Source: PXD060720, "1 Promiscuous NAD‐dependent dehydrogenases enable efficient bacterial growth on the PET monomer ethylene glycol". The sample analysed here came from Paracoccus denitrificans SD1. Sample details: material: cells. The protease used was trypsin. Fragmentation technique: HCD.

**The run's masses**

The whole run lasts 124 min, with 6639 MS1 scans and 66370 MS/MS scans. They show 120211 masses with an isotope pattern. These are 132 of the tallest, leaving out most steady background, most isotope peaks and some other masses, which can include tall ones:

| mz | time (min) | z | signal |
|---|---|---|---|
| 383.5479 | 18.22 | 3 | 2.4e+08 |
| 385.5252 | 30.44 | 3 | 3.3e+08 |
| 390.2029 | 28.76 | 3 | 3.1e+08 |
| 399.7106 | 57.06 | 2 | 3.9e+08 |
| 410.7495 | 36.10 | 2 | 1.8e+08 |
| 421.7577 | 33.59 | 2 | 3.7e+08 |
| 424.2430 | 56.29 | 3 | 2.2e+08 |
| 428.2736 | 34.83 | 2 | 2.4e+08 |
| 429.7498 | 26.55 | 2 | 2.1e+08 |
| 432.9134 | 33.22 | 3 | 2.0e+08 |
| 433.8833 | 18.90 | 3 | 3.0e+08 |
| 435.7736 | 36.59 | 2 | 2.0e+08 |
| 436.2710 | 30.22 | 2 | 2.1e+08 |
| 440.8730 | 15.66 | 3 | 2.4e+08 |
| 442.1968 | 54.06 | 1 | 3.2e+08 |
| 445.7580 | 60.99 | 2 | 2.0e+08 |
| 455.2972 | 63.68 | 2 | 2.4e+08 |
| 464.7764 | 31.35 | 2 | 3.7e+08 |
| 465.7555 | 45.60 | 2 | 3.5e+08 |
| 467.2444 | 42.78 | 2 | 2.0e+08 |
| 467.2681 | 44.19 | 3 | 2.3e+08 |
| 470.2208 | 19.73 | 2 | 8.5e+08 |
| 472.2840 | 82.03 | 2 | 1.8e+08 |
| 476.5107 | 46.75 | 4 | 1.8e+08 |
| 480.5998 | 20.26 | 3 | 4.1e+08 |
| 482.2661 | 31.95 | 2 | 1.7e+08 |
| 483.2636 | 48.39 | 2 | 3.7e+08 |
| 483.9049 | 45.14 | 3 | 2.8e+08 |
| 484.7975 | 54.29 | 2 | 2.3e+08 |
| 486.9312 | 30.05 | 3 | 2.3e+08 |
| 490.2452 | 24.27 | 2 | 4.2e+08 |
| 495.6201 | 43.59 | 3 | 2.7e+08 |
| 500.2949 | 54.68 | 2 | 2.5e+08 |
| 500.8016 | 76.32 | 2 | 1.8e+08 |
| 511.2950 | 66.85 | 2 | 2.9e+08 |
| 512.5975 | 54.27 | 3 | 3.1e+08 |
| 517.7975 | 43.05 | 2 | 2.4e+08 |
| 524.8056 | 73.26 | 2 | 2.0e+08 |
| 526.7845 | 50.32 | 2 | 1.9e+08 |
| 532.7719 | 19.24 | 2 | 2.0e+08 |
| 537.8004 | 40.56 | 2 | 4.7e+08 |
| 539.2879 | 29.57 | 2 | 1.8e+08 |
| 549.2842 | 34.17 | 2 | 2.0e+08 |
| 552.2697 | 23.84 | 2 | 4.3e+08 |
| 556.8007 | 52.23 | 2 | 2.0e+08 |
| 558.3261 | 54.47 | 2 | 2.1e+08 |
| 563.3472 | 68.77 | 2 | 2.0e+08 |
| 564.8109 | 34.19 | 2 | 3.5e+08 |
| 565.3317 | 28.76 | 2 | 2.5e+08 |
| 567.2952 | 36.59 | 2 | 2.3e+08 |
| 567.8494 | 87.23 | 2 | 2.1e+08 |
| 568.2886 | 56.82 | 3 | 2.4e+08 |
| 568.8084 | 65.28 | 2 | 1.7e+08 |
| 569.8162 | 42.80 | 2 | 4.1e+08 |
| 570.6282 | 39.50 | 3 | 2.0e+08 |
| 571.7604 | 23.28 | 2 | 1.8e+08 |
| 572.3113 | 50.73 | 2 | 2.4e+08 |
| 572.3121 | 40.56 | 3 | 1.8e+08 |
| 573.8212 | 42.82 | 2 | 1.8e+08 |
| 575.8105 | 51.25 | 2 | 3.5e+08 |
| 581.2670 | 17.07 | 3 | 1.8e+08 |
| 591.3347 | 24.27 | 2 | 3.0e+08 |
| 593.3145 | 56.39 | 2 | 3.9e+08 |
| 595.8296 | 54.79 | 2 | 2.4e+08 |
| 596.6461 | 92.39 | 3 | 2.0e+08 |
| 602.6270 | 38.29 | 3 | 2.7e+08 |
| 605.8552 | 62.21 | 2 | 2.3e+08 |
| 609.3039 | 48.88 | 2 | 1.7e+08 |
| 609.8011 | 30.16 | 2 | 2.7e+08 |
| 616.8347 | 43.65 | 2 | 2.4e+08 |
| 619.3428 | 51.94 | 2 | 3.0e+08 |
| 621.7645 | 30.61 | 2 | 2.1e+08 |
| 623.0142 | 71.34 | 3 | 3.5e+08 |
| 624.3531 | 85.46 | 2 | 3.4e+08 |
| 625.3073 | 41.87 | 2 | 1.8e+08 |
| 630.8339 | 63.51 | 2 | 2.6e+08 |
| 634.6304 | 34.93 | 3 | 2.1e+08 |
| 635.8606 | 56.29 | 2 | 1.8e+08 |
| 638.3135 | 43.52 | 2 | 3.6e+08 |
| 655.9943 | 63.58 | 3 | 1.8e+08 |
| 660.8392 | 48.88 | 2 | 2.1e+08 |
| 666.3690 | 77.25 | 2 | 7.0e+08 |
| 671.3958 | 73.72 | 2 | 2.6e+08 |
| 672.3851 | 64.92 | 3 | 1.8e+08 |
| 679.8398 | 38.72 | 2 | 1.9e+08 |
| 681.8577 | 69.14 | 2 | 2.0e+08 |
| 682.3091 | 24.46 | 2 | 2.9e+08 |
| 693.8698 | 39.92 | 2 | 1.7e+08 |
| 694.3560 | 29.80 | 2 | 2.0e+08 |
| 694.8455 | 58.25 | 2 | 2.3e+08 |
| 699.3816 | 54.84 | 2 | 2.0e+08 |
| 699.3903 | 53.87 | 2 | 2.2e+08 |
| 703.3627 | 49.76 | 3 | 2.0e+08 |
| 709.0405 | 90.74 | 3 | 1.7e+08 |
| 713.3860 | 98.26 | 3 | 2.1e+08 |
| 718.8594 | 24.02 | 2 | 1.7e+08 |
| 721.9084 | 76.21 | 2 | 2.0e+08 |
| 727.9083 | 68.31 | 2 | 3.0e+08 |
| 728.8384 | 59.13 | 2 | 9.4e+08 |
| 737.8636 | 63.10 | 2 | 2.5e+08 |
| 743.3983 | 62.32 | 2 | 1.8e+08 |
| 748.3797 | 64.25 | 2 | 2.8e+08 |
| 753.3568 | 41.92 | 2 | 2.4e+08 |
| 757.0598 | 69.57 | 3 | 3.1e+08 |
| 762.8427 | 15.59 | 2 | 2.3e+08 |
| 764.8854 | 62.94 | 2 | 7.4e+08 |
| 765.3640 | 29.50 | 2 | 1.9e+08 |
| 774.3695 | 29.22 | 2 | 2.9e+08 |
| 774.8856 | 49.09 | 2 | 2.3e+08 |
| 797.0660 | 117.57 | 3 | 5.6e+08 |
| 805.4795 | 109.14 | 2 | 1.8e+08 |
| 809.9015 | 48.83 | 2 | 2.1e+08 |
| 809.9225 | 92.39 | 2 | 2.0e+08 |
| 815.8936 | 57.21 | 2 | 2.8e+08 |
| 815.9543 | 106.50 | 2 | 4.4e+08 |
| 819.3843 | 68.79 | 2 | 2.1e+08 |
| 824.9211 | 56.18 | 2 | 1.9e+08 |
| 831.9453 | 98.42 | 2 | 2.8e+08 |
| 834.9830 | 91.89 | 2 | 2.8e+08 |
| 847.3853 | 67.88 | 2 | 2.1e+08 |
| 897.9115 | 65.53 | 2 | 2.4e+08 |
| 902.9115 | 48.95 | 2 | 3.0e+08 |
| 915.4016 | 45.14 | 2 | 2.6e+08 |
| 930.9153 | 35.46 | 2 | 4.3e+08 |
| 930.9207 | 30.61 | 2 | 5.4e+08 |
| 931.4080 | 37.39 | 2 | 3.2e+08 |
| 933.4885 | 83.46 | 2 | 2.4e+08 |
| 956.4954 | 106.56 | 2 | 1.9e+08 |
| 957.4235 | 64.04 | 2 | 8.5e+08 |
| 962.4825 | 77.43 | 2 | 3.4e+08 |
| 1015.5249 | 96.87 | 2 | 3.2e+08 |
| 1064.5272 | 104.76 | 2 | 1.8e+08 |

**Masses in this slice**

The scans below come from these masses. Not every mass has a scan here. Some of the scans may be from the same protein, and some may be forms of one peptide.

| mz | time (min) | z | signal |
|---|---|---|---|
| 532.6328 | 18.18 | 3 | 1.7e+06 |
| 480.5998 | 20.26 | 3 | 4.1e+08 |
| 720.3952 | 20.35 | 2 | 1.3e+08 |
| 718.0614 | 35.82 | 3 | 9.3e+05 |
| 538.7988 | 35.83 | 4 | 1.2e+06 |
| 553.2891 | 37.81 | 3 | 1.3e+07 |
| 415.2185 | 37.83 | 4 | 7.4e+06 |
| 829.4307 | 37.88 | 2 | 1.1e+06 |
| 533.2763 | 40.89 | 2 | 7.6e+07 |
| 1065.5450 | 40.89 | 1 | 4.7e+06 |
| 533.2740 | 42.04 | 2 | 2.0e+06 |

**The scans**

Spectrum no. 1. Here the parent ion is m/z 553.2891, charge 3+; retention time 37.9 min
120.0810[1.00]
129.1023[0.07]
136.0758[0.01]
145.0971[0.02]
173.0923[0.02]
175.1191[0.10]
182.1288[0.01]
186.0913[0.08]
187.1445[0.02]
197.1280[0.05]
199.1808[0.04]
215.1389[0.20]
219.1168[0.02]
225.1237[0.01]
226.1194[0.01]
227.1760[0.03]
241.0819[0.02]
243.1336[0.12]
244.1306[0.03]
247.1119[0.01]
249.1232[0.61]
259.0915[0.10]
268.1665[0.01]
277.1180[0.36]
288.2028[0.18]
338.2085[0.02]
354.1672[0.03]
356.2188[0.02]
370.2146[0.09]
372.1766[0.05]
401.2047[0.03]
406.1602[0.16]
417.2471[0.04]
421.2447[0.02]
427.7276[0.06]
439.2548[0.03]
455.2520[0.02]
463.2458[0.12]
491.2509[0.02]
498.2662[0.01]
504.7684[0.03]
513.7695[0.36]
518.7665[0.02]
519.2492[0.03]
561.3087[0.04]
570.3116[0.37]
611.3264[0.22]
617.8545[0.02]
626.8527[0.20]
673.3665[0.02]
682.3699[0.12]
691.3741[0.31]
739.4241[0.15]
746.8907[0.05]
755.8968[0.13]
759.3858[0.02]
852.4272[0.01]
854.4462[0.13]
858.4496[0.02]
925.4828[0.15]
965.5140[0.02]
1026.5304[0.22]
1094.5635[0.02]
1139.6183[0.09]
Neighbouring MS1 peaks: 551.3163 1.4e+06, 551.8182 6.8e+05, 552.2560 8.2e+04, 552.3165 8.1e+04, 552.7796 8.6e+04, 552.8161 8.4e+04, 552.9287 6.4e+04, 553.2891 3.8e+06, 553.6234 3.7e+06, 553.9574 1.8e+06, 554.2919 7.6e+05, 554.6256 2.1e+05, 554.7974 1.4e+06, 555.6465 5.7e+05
Annotated peaks: 175.1191 = y1 +R; 288.2028 = y2 +I; 417.2471 = y3 +E; 611.3264 = y5 +GH; 739.4241 = y6 +K; 370.2146 = y6^2; 854.4462 = y7 +D; 427.7276 = y7^2; 925.4828 = y8 +A; 463.2458 = y8^2; 1026.5304 = y9 +T; 513.7695 = y9^2; 1139.6183 = y10 +L; 570.3116 = y10^2; 626.8527 = y11^2 +I; 691.3741 = y12^2 +E; 755.8968 = y13^2 +E; 277.1180 = b2 +FE; 406.1602 = b3 +E; 519.2492 = b4 +I; 504.7684 = y9-H2O^2; 561.3087 = y10-H2O^2; 617.8545 = y11-H2O^2; 682.3699 = y12-H2O^2; 746.8907 = y13-H2O^2; 249.1232 = a2; 491.2509 = a4; 145.0971 = TA-CO internal; 173.0923 = TA internal; 187.1445 = LT-CO internal; 197.1280 = LT-H2O internal; 199.1808 = IL-CO internal; 215.1389 = LT internal; 225.1237 = EI-H2O internal; 227.1760 = IL internal; 241.0819 = EE-H2O internal; 243.1336 = EI internal; 244.1306 = DK internal; 259.0915 = EE internal; 338.2085 = EIL-H2O internal; 354.1672 = EEI-H2O internal; 356.2188 = EIL internal; 372.1766 = EEI internal; 401.2047 = LTAD internal; 120.0810 = imm. F
Rank 1: FEEILTADKGHEIR, 99%
Protein: L-aspartate--glyoxylate aminotransferase (bhcA, A1B8Z3)

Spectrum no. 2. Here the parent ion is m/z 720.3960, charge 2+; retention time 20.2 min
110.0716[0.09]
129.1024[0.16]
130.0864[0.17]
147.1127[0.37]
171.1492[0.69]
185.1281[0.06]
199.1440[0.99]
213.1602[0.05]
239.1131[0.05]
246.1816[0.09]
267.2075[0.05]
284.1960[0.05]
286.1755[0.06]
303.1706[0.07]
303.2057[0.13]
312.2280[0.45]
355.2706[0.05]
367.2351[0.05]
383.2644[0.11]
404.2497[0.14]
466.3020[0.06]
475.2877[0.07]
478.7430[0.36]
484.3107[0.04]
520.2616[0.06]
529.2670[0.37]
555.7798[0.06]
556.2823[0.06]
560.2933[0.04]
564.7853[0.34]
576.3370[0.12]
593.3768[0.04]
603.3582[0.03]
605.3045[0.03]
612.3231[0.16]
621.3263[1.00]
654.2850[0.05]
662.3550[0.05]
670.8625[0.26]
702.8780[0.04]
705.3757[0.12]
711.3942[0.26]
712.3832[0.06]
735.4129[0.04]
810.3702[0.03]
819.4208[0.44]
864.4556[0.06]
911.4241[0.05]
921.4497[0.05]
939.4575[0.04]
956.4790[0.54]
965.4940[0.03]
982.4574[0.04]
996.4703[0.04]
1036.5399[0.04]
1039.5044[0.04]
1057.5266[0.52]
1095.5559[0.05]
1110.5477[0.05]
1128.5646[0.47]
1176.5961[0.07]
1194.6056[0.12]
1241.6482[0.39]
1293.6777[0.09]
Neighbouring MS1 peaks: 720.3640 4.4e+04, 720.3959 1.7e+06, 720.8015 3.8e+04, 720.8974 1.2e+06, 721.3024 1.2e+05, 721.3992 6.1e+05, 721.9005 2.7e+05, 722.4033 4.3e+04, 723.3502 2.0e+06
Annotated peaks: 147.1127 = y1 +K; 246.1816 = y2 +V; 303.2057 = y3 +G; 404.2497 = y4 +T; 475.2877 = y5 +A; 576.3370 = y6 +T; 705.3757 = y7 +E; 819.4208 = y8 +N; 956.4790 = y9 +H; 478.7430 = y9^2; 1057.5266 = y10 +T; 529.2670 = y10^2; 1128.5646 = y11 +A; 564.7853 = y11^2; 1241.6482 = y12 +L; 621.3263 = y12^2; 670.8625 = y13^2 +V; 199.1440 = b2 +VV; 312.2280 = b3 +L; 383.2644 = b4 +A; 484.3107 = b5 +T; 735.4129 = b7 +HN; 864.4556 = b8 +E; 1036.5399 = b10 +TA; 1194.6056 = b12 +TG; 1293.6777 = b13 +V; 129.1024 = y1-H2O; 130.0864 = y1-NH3; 286.1755 = y3-NH3; 939.4575 = y9-NH3; 520.2616 = y10-H2O^2; 1110.5477 = y11-H2O; 555.7798 = y11-H2O^2; 612.3231 = y12-H2O^2; 662.3550 = y13-NH3^2; 466.3020 = b5-H2O; 603.3582 = b6-H2O; 560.2933 = b11-H2O^2; 1176.5961 = b12-H2O; 171.1492 = a2; 355.2706 = a4; 711.3942 = precursor-H2O^2; 185.1281 = LA internal; 213.1602 = VL internal; 239.1131 = TH internal; 284.1960 = VLA internal; 110.0716 = imm. H; 556.2823 = y11-H2O^2 isotope
Rank 1: VVLATHNETATGVK, 99%
Protein: L-aspartate--glyoxylate aminotransferase (bhcA, A1B8Z3)

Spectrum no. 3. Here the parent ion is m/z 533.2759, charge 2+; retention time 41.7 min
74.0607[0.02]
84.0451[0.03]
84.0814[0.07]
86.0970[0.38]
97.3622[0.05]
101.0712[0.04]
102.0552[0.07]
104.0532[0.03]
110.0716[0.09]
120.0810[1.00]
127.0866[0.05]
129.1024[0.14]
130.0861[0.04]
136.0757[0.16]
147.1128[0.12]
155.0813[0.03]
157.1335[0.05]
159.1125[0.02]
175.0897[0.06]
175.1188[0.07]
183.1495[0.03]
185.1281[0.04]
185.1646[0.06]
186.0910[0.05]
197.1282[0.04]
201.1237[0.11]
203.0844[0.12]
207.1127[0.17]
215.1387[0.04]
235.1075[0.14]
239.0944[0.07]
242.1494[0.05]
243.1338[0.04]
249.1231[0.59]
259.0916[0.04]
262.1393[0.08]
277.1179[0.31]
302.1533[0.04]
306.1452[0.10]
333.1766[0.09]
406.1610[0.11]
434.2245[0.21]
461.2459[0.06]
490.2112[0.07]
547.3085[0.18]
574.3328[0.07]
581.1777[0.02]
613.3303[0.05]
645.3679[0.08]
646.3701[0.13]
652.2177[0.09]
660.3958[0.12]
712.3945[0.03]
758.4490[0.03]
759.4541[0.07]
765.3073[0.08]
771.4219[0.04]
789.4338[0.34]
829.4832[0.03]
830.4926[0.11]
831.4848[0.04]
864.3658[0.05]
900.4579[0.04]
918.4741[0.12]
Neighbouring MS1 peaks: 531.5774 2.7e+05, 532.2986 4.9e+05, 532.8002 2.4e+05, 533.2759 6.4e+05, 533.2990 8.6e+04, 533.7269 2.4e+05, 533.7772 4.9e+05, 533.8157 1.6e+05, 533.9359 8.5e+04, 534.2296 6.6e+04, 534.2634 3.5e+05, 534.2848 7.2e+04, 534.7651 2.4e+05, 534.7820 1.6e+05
Compared with scan 1, this peptide measures about 592.31 Da lighter. Shared peaks include that scan's b2 and b3. Moved by the same mass: scan 1's y6 to 147.1128 (y1 here), y7 to 262.1393 (y2 here), y8 to 333.1766 (y3 here), y9 to 434.2245 (y4 here), y10 to 547.3085 (y5 here).
Annotated peaks: 147.1128 = y1 +K; 262.1393 = y2 +D; 333.1766 = y3 +A; 434.2245 = y4 +T; 547.3085 = y5 +L; 660.3958 = y6 +I; 789.4338 = y7 +E; 918.4741 = y8 +E; 277.1179 = b2 +FE; 406.1610 = b3 +E; 129.1024 = y1-H2O; 130.0861 = y1-NH3; 771.4219 = y7-H2O; 249.1231 = a2; 197.1282 = LT-H2O internal; 215.1387 = LT internal; 243.1338 = EI internal; 259.0916 = EE internal; 74.0607 = imm. T; 84.0451 = imm. E-H2O; 84.0814 = imm. K-NH3; 86.0970 = imm. L/I; 102.0552 = imm. E; 120.0810 = imm. F
Rank 1: FEEILTADK, 99%
Protein: L-aspartate--glyoxylate aminotransferase (bhcA, A1B8Z3)
Apparently also in the isolation window: AYALALASQR/2 at m/z 532.30, with 175.1188 = y1; 235.1075 = b2; 306.1452 = b3; 461.2459 = y4; 574.3328 = y5; 645.3679 = y6; 758.4490 = y7; 829.4832 = y8

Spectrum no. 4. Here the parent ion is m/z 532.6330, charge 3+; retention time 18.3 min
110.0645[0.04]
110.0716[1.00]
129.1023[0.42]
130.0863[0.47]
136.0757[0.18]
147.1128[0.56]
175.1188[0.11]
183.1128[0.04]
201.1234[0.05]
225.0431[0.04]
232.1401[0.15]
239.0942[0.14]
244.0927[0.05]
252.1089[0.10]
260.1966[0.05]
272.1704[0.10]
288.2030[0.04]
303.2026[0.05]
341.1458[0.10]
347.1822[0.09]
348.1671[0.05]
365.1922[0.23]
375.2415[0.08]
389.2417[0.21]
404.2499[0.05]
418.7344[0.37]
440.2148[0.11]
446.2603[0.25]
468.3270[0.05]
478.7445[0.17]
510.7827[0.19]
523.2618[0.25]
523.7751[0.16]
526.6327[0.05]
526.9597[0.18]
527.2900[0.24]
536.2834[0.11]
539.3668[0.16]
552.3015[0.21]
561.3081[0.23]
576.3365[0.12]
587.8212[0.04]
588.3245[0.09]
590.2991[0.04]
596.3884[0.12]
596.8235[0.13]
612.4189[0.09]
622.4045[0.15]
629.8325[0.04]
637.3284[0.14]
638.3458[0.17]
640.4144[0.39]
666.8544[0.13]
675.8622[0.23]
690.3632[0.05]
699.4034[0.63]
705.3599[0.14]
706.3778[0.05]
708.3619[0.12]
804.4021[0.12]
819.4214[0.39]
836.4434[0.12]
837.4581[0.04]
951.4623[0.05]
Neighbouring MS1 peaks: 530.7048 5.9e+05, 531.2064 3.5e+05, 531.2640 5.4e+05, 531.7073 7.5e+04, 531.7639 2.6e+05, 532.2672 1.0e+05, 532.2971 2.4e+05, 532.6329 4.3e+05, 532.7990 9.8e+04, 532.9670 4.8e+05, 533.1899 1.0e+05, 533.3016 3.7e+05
Relative to scan 2, this peptide measures about 156.10 Da heavier. Recurring here: scan 2's y1, y3, y4, y6, y8 and y9^2. Shifted by that mass: that scan's b3 to 468.3270 (b4 here), b4 to 539.3668 (b5 here), b5 to 640.4144 (b6 here).
Annotated peaks: 147.1128 = y1 +K; 303.2026 = y3 +GV; 404.2499 = y4 +T; 576.3365 = y6 +TA; 819.4214 = y8 +NE; 478.7445 = y9^2 +H; 468.3270 = b4; 539.3668 = b5 +A; 640.4144 = b6 +T; 389.2417 = b7^2 +H; 446.2603 = b8^2 +N; 510.7827 = b9^2 +E; 561.3081 = b10^2 +T; 596.8235 = b11^2 +A; 675.8622 = b13^2 +TG; 129.1023 = y1-H2O; 130.0863 = y1-NH3; 622.4045 = b6-H2O; 552.3015 = b10-H2O^2; 587.8212 = b11-H2O^2; 638.3458 = b12-H2O^2; 666.8544 = b13-H2O^2; 612.4189 = a6; 526.6327 = precursor-H2O^3; 526.9597 = precursor-NH3^3; 244.0927 = NE internal; 252.1089 = HN internal; 110.0716 = imm. H; 527.2900 = precursor-NH3^3 isotope
Rank 1: RVVLATHNETATGVK, 99%
Protein: L-aspartate--glyoxylate aminotransferase (bhcA, A1B8Z3)

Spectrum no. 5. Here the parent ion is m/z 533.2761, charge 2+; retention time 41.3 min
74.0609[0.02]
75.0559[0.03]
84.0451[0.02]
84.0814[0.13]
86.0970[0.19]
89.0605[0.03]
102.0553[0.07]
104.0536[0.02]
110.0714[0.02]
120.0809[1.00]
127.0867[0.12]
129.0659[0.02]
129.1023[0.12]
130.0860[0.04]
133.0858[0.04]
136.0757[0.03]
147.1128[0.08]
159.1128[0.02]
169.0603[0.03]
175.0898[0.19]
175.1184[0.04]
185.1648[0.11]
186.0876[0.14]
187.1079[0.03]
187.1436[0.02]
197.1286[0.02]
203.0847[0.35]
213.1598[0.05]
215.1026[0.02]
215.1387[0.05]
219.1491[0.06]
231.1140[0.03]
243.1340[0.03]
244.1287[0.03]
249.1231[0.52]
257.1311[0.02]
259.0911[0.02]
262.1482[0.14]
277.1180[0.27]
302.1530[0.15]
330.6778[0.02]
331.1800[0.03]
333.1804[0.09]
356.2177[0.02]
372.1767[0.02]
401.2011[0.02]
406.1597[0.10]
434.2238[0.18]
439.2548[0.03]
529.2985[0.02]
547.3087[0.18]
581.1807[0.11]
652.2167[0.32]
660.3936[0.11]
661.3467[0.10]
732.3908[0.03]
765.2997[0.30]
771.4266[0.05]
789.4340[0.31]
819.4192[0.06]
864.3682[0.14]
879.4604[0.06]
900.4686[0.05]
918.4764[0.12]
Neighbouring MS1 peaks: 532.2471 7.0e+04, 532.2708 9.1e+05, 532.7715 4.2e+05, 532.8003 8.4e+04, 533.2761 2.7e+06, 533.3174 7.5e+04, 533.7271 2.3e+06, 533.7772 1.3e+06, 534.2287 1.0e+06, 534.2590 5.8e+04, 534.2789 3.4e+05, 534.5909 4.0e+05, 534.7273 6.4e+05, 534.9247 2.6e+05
The same precursor as scan 3 and at about the same time. Shared peaks include scan 3's b3, y1, y3, y4, y5, y6, y7 and y8.
Annotated peaks: 147.1128 = y1 +K; 333.1804 = y3 +AD; 434.2238 = y4 +T; 547.3087 = y5 +L; 660.3936 = y6 +I; 789.4340 = y7 +E; 918.4764 = y8 +E; 277.1180 = b2 +FE; 406.1597 = b3 +E; 129.1023 = y1-H2O; 130.0860 = y1-NH3; 244.1287 = y2-H2O; 529.2985 = y5-H2O; 771.4266 = y7-H2O; 900.4686 = y8-H2O; 249.1231 = a2; 187.1436 = LT-CO internal; 197.1286 = LT-H2O internal; 215.1387 = LT internal; 243.1340 = EI internal; 259.0911 = EE internal; 356.2177 = EIL internal; 372.1767 = EEI internal; 401.2011 = LTAD internal; 74.0609 = imm. T; 84.0451 = imm. E-H2O; 84.0814 = imm. K-NH3; 86.0970 = imm. L/I; 102.0553 = imm. E; 120.0809 = imm. F
Rank 1: FEEILTADK, 99%
Protein: L-aspartate--glyoxylate aminotransferase (bhcA, A1B8Z3)

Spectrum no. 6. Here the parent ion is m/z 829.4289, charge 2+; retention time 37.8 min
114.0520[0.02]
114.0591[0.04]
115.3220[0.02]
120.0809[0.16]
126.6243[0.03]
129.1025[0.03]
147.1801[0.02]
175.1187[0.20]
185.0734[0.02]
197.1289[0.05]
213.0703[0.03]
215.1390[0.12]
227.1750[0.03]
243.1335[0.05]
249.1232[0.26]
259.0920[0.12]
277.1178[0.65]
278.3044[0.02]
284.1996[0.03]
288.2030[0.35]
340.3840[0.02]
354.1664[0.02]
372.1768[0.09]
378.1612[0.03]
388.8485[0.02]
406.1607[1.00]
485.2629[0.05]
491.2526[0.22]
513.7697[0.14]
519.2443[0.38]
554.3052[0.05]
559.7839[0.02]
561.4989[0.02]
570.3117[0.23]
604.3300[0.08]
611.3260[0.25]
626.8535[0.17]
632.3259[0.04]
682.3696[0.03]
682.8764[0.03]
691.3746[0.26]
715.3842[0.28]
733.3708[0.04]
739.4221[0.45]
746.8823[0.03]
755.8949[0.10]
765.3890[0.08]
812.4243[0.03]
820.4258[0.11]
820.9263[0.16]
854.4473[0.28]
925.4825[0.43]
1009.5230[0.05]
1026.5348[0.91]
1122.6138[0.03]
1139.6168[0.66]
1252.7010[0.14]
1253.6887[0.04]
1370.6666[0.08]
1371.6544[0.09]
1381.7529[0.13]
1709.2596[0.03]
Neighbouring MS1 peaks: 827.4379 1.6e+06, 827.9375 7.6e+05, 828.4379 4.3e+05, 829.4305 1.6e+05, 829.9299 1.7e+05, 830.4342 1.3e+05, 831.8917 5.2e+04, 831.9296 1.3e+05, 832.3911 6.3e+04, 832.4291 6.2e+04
Same neutral mass as scan 1, in a different charge state and at about the same time. Shared peaks include that scan's y8, y9, y9^2, y10, y10^2, y11^2, y12^2 and y13^2.
Annotated peaks: 175.1187 = y1 +R; 288.2030 = y2 +I; 554.3052 = y4 +HE; 611.3260 = y5 +G; 739.4221 = y6 +K; 854.4473 = y7 +D; 925.4825 = y8 +A; 1026.5348 = y9 +T; 513.7697 = y9^2; 1139.6168 = y10 +L; 570.3117 = y10^2; 1252.7010 = y11 +I; 626.8535 = y11^2; 1381.7529 = y12 +E; 691.3746 = y12^2; 755.8949 = y13^2 +E; 277.1178 = b2 +FE; 406.1607 = b3 +E; 519.2443 = b4 +I; 632.3259 = b5 +L; 733.3708 = b6 +T; 1370.6666 = b12; 682.3696 = y12-H2O^2; 249.1232 = a2; 491.2526 = a4; 604.3300 = a5; 820.4258 = precursor-H2O^2; 197.1289 = LT-H2O internal; 215.1390 = LT internal; 227.1750 = IL internal; 243.1335 = EI internal; 259.0920 = EE internal; 354.1664 = EEI-H2O internal; 372.1768 = EEI internal; 485.2629 = EEIL internal; 120.0809 = imm. F; 682.8764 = y12-H2O^2 isotope; 820.9263 = precursor-H2O^2 isotope
Rank 1: FEEILTADKGHEIR, 99%
Protein: L-aspartate--glyoxylate aminotransferase (bhcA, A1B8Z3)

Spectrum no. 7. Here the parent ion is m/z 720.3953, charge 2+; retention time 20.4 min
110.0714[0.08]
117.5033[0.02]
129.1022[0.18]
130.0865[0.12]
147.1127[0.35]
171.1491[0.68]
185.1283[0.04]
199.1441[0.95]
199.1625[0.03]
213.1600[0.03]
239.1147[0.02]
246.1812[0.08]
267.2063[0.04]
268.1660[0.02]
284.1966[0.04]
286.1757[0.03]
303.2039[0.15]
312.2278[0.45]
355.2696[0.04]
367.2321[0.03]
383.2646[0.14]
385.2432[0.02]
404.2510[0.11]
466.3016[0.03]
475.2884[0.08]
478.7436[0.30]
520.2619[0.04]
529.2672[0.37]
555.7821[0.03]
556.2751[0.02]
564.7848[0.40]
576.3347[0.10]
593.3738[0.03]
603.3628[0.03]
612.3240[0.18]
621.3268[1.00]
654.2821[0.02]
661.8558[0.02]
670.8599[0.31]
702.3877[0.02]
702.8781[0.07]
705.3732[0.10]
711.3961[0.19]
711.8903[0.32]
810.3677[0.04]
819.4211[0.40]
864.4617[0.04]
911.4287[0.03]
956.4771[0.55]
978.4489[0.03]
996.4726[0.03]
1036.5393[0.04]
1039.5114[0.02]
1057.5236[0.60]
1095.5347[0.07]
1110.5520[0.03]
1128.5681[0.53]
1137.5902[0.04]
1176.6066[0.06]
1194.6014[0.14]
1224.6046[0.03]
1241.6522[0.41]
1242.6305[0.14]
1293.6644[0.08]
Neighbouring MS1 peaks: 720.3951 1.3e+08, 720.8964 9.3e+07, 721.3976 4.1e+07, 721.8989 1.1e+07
The same precursor as scan 2 and at about the same time. Recurring here: scan 2's y9^2, y10, y10^2, y11, y11^2, y12, y12^2 and y13^2.
Annotated peaks: 147.1127 = y1 +K; 246.1812 = y2 +V; 303.2039 = y3 +G; 404.2510 = y4 +T; 475.2884 = y5 +A; 576.3347 = y6 +T; 705.3732 = y7 +E; 819.4211 = y8 +N; 956.4771 = y9 +H; 478.7436 = y9^2; 1057.5236 = y10 +T; 529.2672 = y10^2; 1128.5681 = y11 +A; 564.7848 = y11^2; 1241.6522 = y12 +L; 621.3268 = y12^2; 670.8599 = y13^2 +V; 199.1441 = b2 +VV; 312.2278 = b3 +L; 383.2646 = b4 +A; 864.4617 = b8; 1036.5393 = b10 +TA; 1137.5902 = b11 +T; 1194.6014 = b12 +G; 1293.6644 = b13 +V; 129.1022 = y1-H2O; 130.0865 = y1-NH3; 286.1757 = y3-NH3; 1039.5114 = y10-H2O; 520.2619 = y10-H2O^2; 1110.5520 = y11-H2O; 555.7821 = y11-H2O^2; 556.2751 = y11-NH3^2; 612.3240 = y12-H2O^2; 661.8558 = y13-H2O^2; 466.3016 = b5-H2O; 603.3628 = b6-H2O; 1176.6066 = b12-H2O; 171.1491 = a2; 355.2696 = a4; 711.3961 = precursor-H2O^2; 711.8903 = precursor-NH3^2; 185.1283 = LA internal; 213.1600 = VL internal; 239.1147 = TH internal; 284.1966 = VLA internal; 385.2432 = VLAT internal; 110.0714 = imm. H
Rank 1: VVLATHNETATGVK, 99%
Protein: L-aspartate--glyoxylate aminotransferase (bhcA, A1B8Z3)

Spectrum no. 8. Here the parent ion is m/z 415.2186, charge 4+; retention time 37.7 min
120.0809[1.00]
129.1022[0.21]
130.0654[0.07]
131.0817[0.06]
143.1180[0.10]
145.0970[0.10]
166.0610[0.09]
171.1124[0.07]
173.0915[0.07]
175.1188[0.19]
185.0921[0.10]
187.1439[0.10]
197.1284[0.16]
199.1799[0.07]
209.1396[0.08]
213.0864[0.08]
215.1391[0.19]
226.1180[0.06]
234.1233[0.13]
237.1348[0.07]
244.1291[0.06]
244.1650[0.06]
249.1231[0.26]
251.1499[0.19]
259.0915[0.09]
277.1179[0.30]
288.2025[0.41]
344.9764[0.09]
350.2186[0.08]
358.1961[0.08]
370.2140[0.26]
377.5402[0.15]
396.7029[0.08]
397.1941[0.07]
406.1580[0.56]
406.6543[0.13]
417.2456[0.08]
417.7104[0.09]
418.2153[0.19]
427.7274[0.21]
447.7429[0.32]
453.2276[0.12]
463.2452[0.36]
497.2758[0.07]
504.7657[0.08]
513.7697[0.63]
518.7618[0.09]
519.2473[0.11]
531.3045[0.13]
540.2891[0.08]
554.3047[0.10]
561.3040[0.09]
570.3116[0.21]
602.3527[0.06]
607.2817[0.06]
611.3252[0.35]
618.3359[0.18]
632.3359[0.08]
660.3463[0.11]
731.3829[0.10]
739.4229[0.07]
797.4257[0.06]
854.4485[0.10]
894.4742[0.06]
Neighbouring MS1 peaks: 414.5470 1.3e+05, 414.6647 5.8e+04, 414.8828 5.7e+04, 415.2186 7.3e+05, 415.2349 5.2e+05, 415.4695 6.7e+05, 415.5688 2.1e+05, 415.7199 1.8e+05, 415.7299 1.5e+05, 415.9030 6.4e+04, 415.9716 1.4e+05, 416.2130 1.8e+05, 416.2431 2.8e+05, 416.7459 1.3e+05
The same neutral mass as scan 1, in a different charge state and at about the same time. The peaks in common include scan 1's y5, y6, y6^2, y7, y7^2, y8^2, y9^2 and y10^2.
Annotated peaks: 175.1188 = y1 +R; 288.2025 = y2 +I; 417.2456 = y3 +E; 554.3047 = y4 +H; 611.3252 = y5 +G; 739.4229 = y6 +K; 370.2140 = y6^2; 854.4485 = y7 +D; 427.7274 = y7^2; 463.2452 = y8^2 +A; 513.7697 = y9^2 +T; 570.3116 = y10^2 +L; 277.1179 = b2 +FE; 406.1580 = b3 +E; 519.2473 = b4 +I; 504.7657 = y9-H2O^2; 561.3040 = y10-H2O^2; 618.3359 = y11-NH3^2; 249.1231 = a2; 145.0970 = TA-CO internal; 173.0915 = TA internal; 187.1439 = LT-CO internal; 197.1284 = LT-H2O internal; 215.1391 = LT internal; 244.1291 = DK internal; 259.0915 = EE internal; 120.0809 = imm. F
Rank 1: FEEILTADKGHEIR, 99%
Protein: L-aspartate--glyoxylate aminotransferase (bhcA, A1B8Z3)
Apparently also in the isolation window: IHVPGSLHDIR/3 at m/z 415.23, with 251.1499 = b2; 350.2186 = b3; 540.2891 = y4; 797.4257 = y7; 894.4742 = y8

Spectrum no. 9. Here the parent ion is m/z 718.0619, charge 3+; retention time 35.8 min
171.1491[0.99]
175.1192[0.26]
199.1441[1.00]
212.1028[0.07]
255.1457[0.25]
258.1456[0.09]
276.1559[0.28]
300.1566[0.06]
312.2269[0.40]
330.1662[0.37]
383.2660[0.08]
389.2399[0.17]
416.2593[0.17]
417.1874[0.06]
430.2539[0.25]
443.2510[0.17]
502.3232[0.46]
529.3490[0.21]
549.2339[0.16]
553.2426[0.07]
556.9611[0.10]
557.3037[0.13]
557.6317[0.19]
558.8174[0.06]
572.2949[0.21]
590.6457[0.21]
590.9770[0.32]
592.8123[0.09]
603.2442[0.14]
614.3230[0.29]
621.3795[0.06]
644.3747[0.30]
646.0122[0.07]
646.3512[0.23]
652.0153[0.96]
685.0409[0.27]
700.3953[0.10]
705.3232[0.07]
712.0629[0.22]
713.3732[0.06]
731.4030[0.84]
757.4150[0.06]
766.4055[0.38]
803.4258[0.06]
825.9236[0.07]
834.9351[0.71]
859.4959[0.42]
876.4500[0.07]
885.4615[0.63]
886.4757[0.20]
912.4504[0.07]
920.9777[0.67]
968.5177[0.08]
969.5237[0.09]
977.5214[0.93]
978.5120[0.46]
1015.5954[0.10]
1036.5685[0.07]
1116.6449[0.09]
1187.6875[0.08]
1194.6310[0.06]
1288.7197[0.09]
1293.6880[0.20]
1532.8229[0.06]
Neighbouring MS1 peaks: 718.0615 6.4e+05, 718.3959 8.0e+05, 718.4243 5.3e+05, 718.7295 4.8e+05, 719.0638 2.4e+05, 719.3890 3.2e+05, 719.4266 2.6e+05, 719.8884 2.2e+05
Compared with scan 2, this peptide measures about 712.39 Da heavier. Shared peaks include that scan's b2, b3, b4, b12 and b13. Moved by the same mass: that scan's y1 to 859.4959 (y8 here), y3 to 1015.5954 (y10 here), y4 to 1116.6449 (y11 here), y5 to 1187.6875 (y12 here), y6 to 1288.7197 (y13 here).
Annotated peaks: 175.1192 = y1 +R; 416.2593 = y4 +AAV; 529.3490 = y5 +I; 644.3747 = y6 +D; 731.4030 = y7 +S; 859.4959 = y8 +K; 430.2539 = y8^2; 1015.5954 = y10 +GV; 1116.6449 = y11 +T; 558.8174 = y11^2; 1187.6875 = y12 +A; 1288.7197 = y13 +T; 766.4055 = y15^2 +NE; 834.9351 = y16^2 +H; 885.4615 = y17^2 +T; 920.9777 = y18^2 +A; 614.3230 = y18^3; 977.5214 = y19^2 +L; 652.0153 = y19^3; 685.0409 = y20^3 +V; 199.1441 = b2 +VV; 312.2269 = b3 +L; 383.2660 = b4 +A; 621.3795 = b6 +TH; 1194.6310 = b12; 1293.6880 = b13 +V; 757.4150 = y15-H2O^2; 825.9236 = y16-H2O^2; 876.4500 = y17-H2O^2; 912.4504 = y18-NH3^2; 968.5177 = y19-H2O^2; 803.4258 = b16-H2O^2; 171.1491 = a2; 712.0629 = precursor-H2O^3; 258.1456 = TGV internal; 300.1566 = DIA internal
Rank 1: VVLATHNETATGVKSDIAAVR, 99%
Protein: L-aspartate--glyoxylate aminotransferase (bhcA, A1B8Z3)

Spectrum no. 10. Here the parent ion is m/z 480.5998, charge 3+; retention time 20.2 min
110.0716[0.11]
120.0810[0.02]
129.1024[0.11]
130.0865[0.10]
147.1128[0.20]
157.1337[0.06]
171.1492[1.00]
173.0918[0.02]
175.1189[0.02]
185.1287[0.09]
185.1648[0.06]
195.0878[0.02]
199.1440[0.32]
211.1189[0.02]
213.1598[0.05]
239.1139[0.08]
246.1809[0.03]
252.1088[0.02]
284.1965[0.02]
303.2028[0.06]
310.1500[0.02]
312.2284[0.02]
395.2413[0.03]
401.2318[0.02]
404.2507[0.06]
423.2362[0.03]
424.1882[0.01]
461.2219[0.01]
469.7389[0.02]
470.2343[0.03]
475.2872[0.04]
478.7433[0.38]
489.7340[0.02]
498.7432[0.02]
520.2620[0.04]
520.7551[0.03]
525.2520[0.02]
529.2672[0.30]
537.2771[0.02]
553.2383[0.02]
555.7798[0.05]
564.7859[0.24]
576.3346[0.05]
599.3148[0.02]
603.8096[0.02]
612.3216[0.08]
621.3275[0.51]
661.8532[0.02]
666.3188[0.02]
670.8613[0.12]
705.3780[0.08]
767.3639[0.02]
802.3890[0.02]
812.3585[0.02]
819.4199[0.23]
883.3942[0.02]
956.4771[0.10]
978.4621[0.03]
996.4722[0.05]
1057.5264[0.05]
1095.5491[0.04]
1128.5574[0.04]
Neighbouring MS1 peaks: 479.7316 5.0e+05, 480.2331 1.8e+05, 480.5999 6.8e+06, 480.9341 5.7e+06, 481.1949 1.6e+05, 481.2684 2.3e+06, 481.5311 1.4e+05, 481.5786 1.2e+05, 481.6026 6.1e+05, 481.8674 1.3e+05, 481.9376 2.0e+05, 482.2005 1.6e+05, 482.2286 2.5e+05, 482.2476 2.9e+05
The same neutral mass as scan 2, in a different charge state and at about the same time. Recurring here: scan 2's y9, y9^2, y10, y10^2, y11, y11^2, y12^2 and y13^2.
Annotated peaks: 147.1128 = y1 +K; 246.1809 = y2 +V; 303.2028 = y3 +G; 404.2507 = y4 +T; 475.2872 = y5 +A; 576.3346 = y6 +T; 705.3780 = y7 +E; 819.4199 = y8 +N; 956.4771 = y9 +H; 478.7433 = y9^2; 1057.5264 = y10 +T; 529.2672 = y10^2; 1128.5574 = y11 +A; 564.7859 = y11^2; 621.3275 = y12^2 +L; 670.8613 = y13^2 +V; 199.1440 = b2 +VV; 312.2284 = b3 +L; 129.1024 = y1-H2O; 130.0865 = y1-NH3; 802.3890 = y8-NH3; 469.7389 = y9-H2O^2; 470.2343 = y9-NH3^2; 520.2620 = y10-H2O^2; 520.7551 = y10-NH3^2; 555.7798 = y11-H2O^2; 612.3216 = y12-H2O^2; 661.8532 = y13-H2O^2; 171.1492 = a2; 157.1337 = LA-CO internal; 173.0918 = AT internal; 185.1287 = LA internal; 185.1648 = VL-CO internal; 211.1189 = TH-CO internal; 213.1598 = VL internal; 239.1139 = TH internal; 252.1088 = HN internal; 284.1965 = VLA internal; 310.1500 = ATH internal; 423.2362 = LATH internal; 110.0716 = imm. H
Rank 1: VVLATHNETATGVK, 99%
Protein: L-aspartate--glyoxylate aminotransferase (bhcA, A1B8Z3)

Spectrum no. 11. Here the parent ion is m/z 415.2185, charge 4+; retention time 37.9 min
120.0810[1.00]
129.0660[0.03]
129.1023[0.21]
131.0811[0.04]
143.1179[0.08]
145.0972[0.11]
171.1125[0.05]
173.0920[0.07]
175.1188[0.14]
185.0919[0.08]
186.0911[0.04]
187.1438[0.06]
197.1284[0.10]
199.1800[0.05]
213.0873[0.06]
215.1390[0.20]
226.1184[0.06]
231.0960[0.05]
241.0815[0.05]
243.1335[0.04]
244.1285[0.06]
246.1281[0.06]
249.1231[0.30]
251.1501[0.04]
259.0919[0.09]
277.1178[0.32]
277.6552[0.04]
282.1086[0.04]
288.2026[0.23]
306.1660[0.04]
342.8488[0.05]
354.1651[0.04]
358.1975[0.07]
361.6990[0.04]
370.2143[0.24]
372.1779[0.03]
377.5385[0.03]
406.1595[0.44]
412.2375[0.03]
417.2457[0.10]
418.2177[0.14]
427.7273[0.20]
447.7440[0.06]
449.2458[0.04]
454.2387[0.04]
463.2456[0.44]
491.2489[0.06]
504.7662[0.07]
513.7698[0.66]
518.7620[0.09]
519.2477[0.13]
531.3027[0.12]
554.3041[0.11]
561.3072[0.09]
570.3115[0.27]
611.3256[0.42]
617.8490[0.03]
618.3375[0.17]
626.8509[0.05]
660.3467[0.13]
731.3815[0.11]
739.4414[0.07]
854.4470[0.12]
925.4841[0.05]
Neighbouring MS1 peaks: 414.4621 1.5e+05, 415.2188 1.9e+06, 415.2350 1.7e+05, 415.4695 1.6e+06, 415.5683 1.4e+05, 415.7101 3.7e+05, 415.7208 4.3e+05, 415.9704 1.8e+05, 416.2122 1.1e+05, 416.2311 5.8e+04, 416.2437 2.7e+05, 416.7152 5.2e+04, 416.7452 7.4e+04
Same precursor as scan 8 and at about the same time. The peaks in common include scan 8's y4, y5, y6^2, y7, y7^2, y8^2, y9^2 and y10^2.
Annotated peaks: 175.1188 = y1 +R; 288.2026 = y2 +I; 417.2457 = y3 +E; 554.3041 = y4 +H; 277.6552 = y4^2; 611.3256 = y5 +G; 306.1660 = y5^2; 370.2143 = y6^2 +K; 854.4470 = y7 +D; 427.7273 = y7^2; 925.4841 = y8 +A; 463.2456 = y8^2; 513.7698 = y9^2 +T; 342.8488 = y9^3; 570.3115 = y10^2 +L; 626.8509 = y11^2 +I; 277.1178 = b2 +FE; 406.1595 = b3 +E; 519.2477 = b4 +I; 361.6990 = y6-NH3^2; 454.2387 = y8-H2O^2; 504.7662 = y9-H2O^2; 561.3072 = y10-H2O^2; 617.8490 = y11-H2O^2; 618.3375 = y11-NH3^2; 249.1231 = a2; 491.2489 = a4; 145.0972 = TA-CO internal; 173.0920 = TA internal; 187.1438 = LT-CO internal; 197.1284 = LT-H2O internal; 215.1390 = LT internal; 231.0960 = EE-CO internal; 241.0815 = EE-H2O internal; 243.1335 = EI internal; 244.1285 = DK internal; 259.0919 = EE internal; 354.1651 = EEI-H2O internal; 372.1779 = EEI internal; 120.0810 = imm. F
Rank 1: FEEILTADKGHEIR, 99%
Protein: L-aspartate--glyoxylate aminotransferase (bhcA, A1B8Z3)

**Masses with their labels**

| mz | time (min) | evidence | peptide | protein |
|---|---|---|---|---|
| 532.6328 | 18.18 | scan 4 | RVVLATHNETATGVK | bhcA |
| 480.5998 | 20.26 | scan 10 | VVLATHNETATGVK | bhcA |
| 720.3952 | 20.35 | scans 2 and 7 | VVLATHNETATGVK | bhcA |
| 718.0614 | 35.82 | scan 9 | VVLATHNETATGVKSDIAAVR | bhcA |
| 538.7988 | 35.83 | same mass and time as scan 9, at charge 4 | VVLATHNETATGVKSDIAAVR | bhcA |
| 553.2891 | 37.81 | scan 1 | FEEILTADKGHEIR | bhcA |
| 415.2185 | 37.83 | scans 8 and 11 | FEEILTADKGHEIR | bhcA |
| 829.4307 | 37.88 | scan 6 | FEEILTADKGHEIR | bhcA |
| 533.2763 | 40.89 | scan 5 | FEEILTADK | bhcA |
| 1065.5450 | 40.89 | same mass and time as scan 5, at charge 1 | FEEILTADK | bhcA |
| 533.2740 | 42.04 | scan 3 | FEEILTADK | bhcA |

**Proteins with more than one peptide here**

- Scans 1, 2, 3, 4, 5, 6, 7, 8, 9, 10 and 11: 5 peptides of L-aspartate--glyoxylate aminotransferase (bhcA, A1B8Z3). These scans cover residues 121-155 of its 396 residues.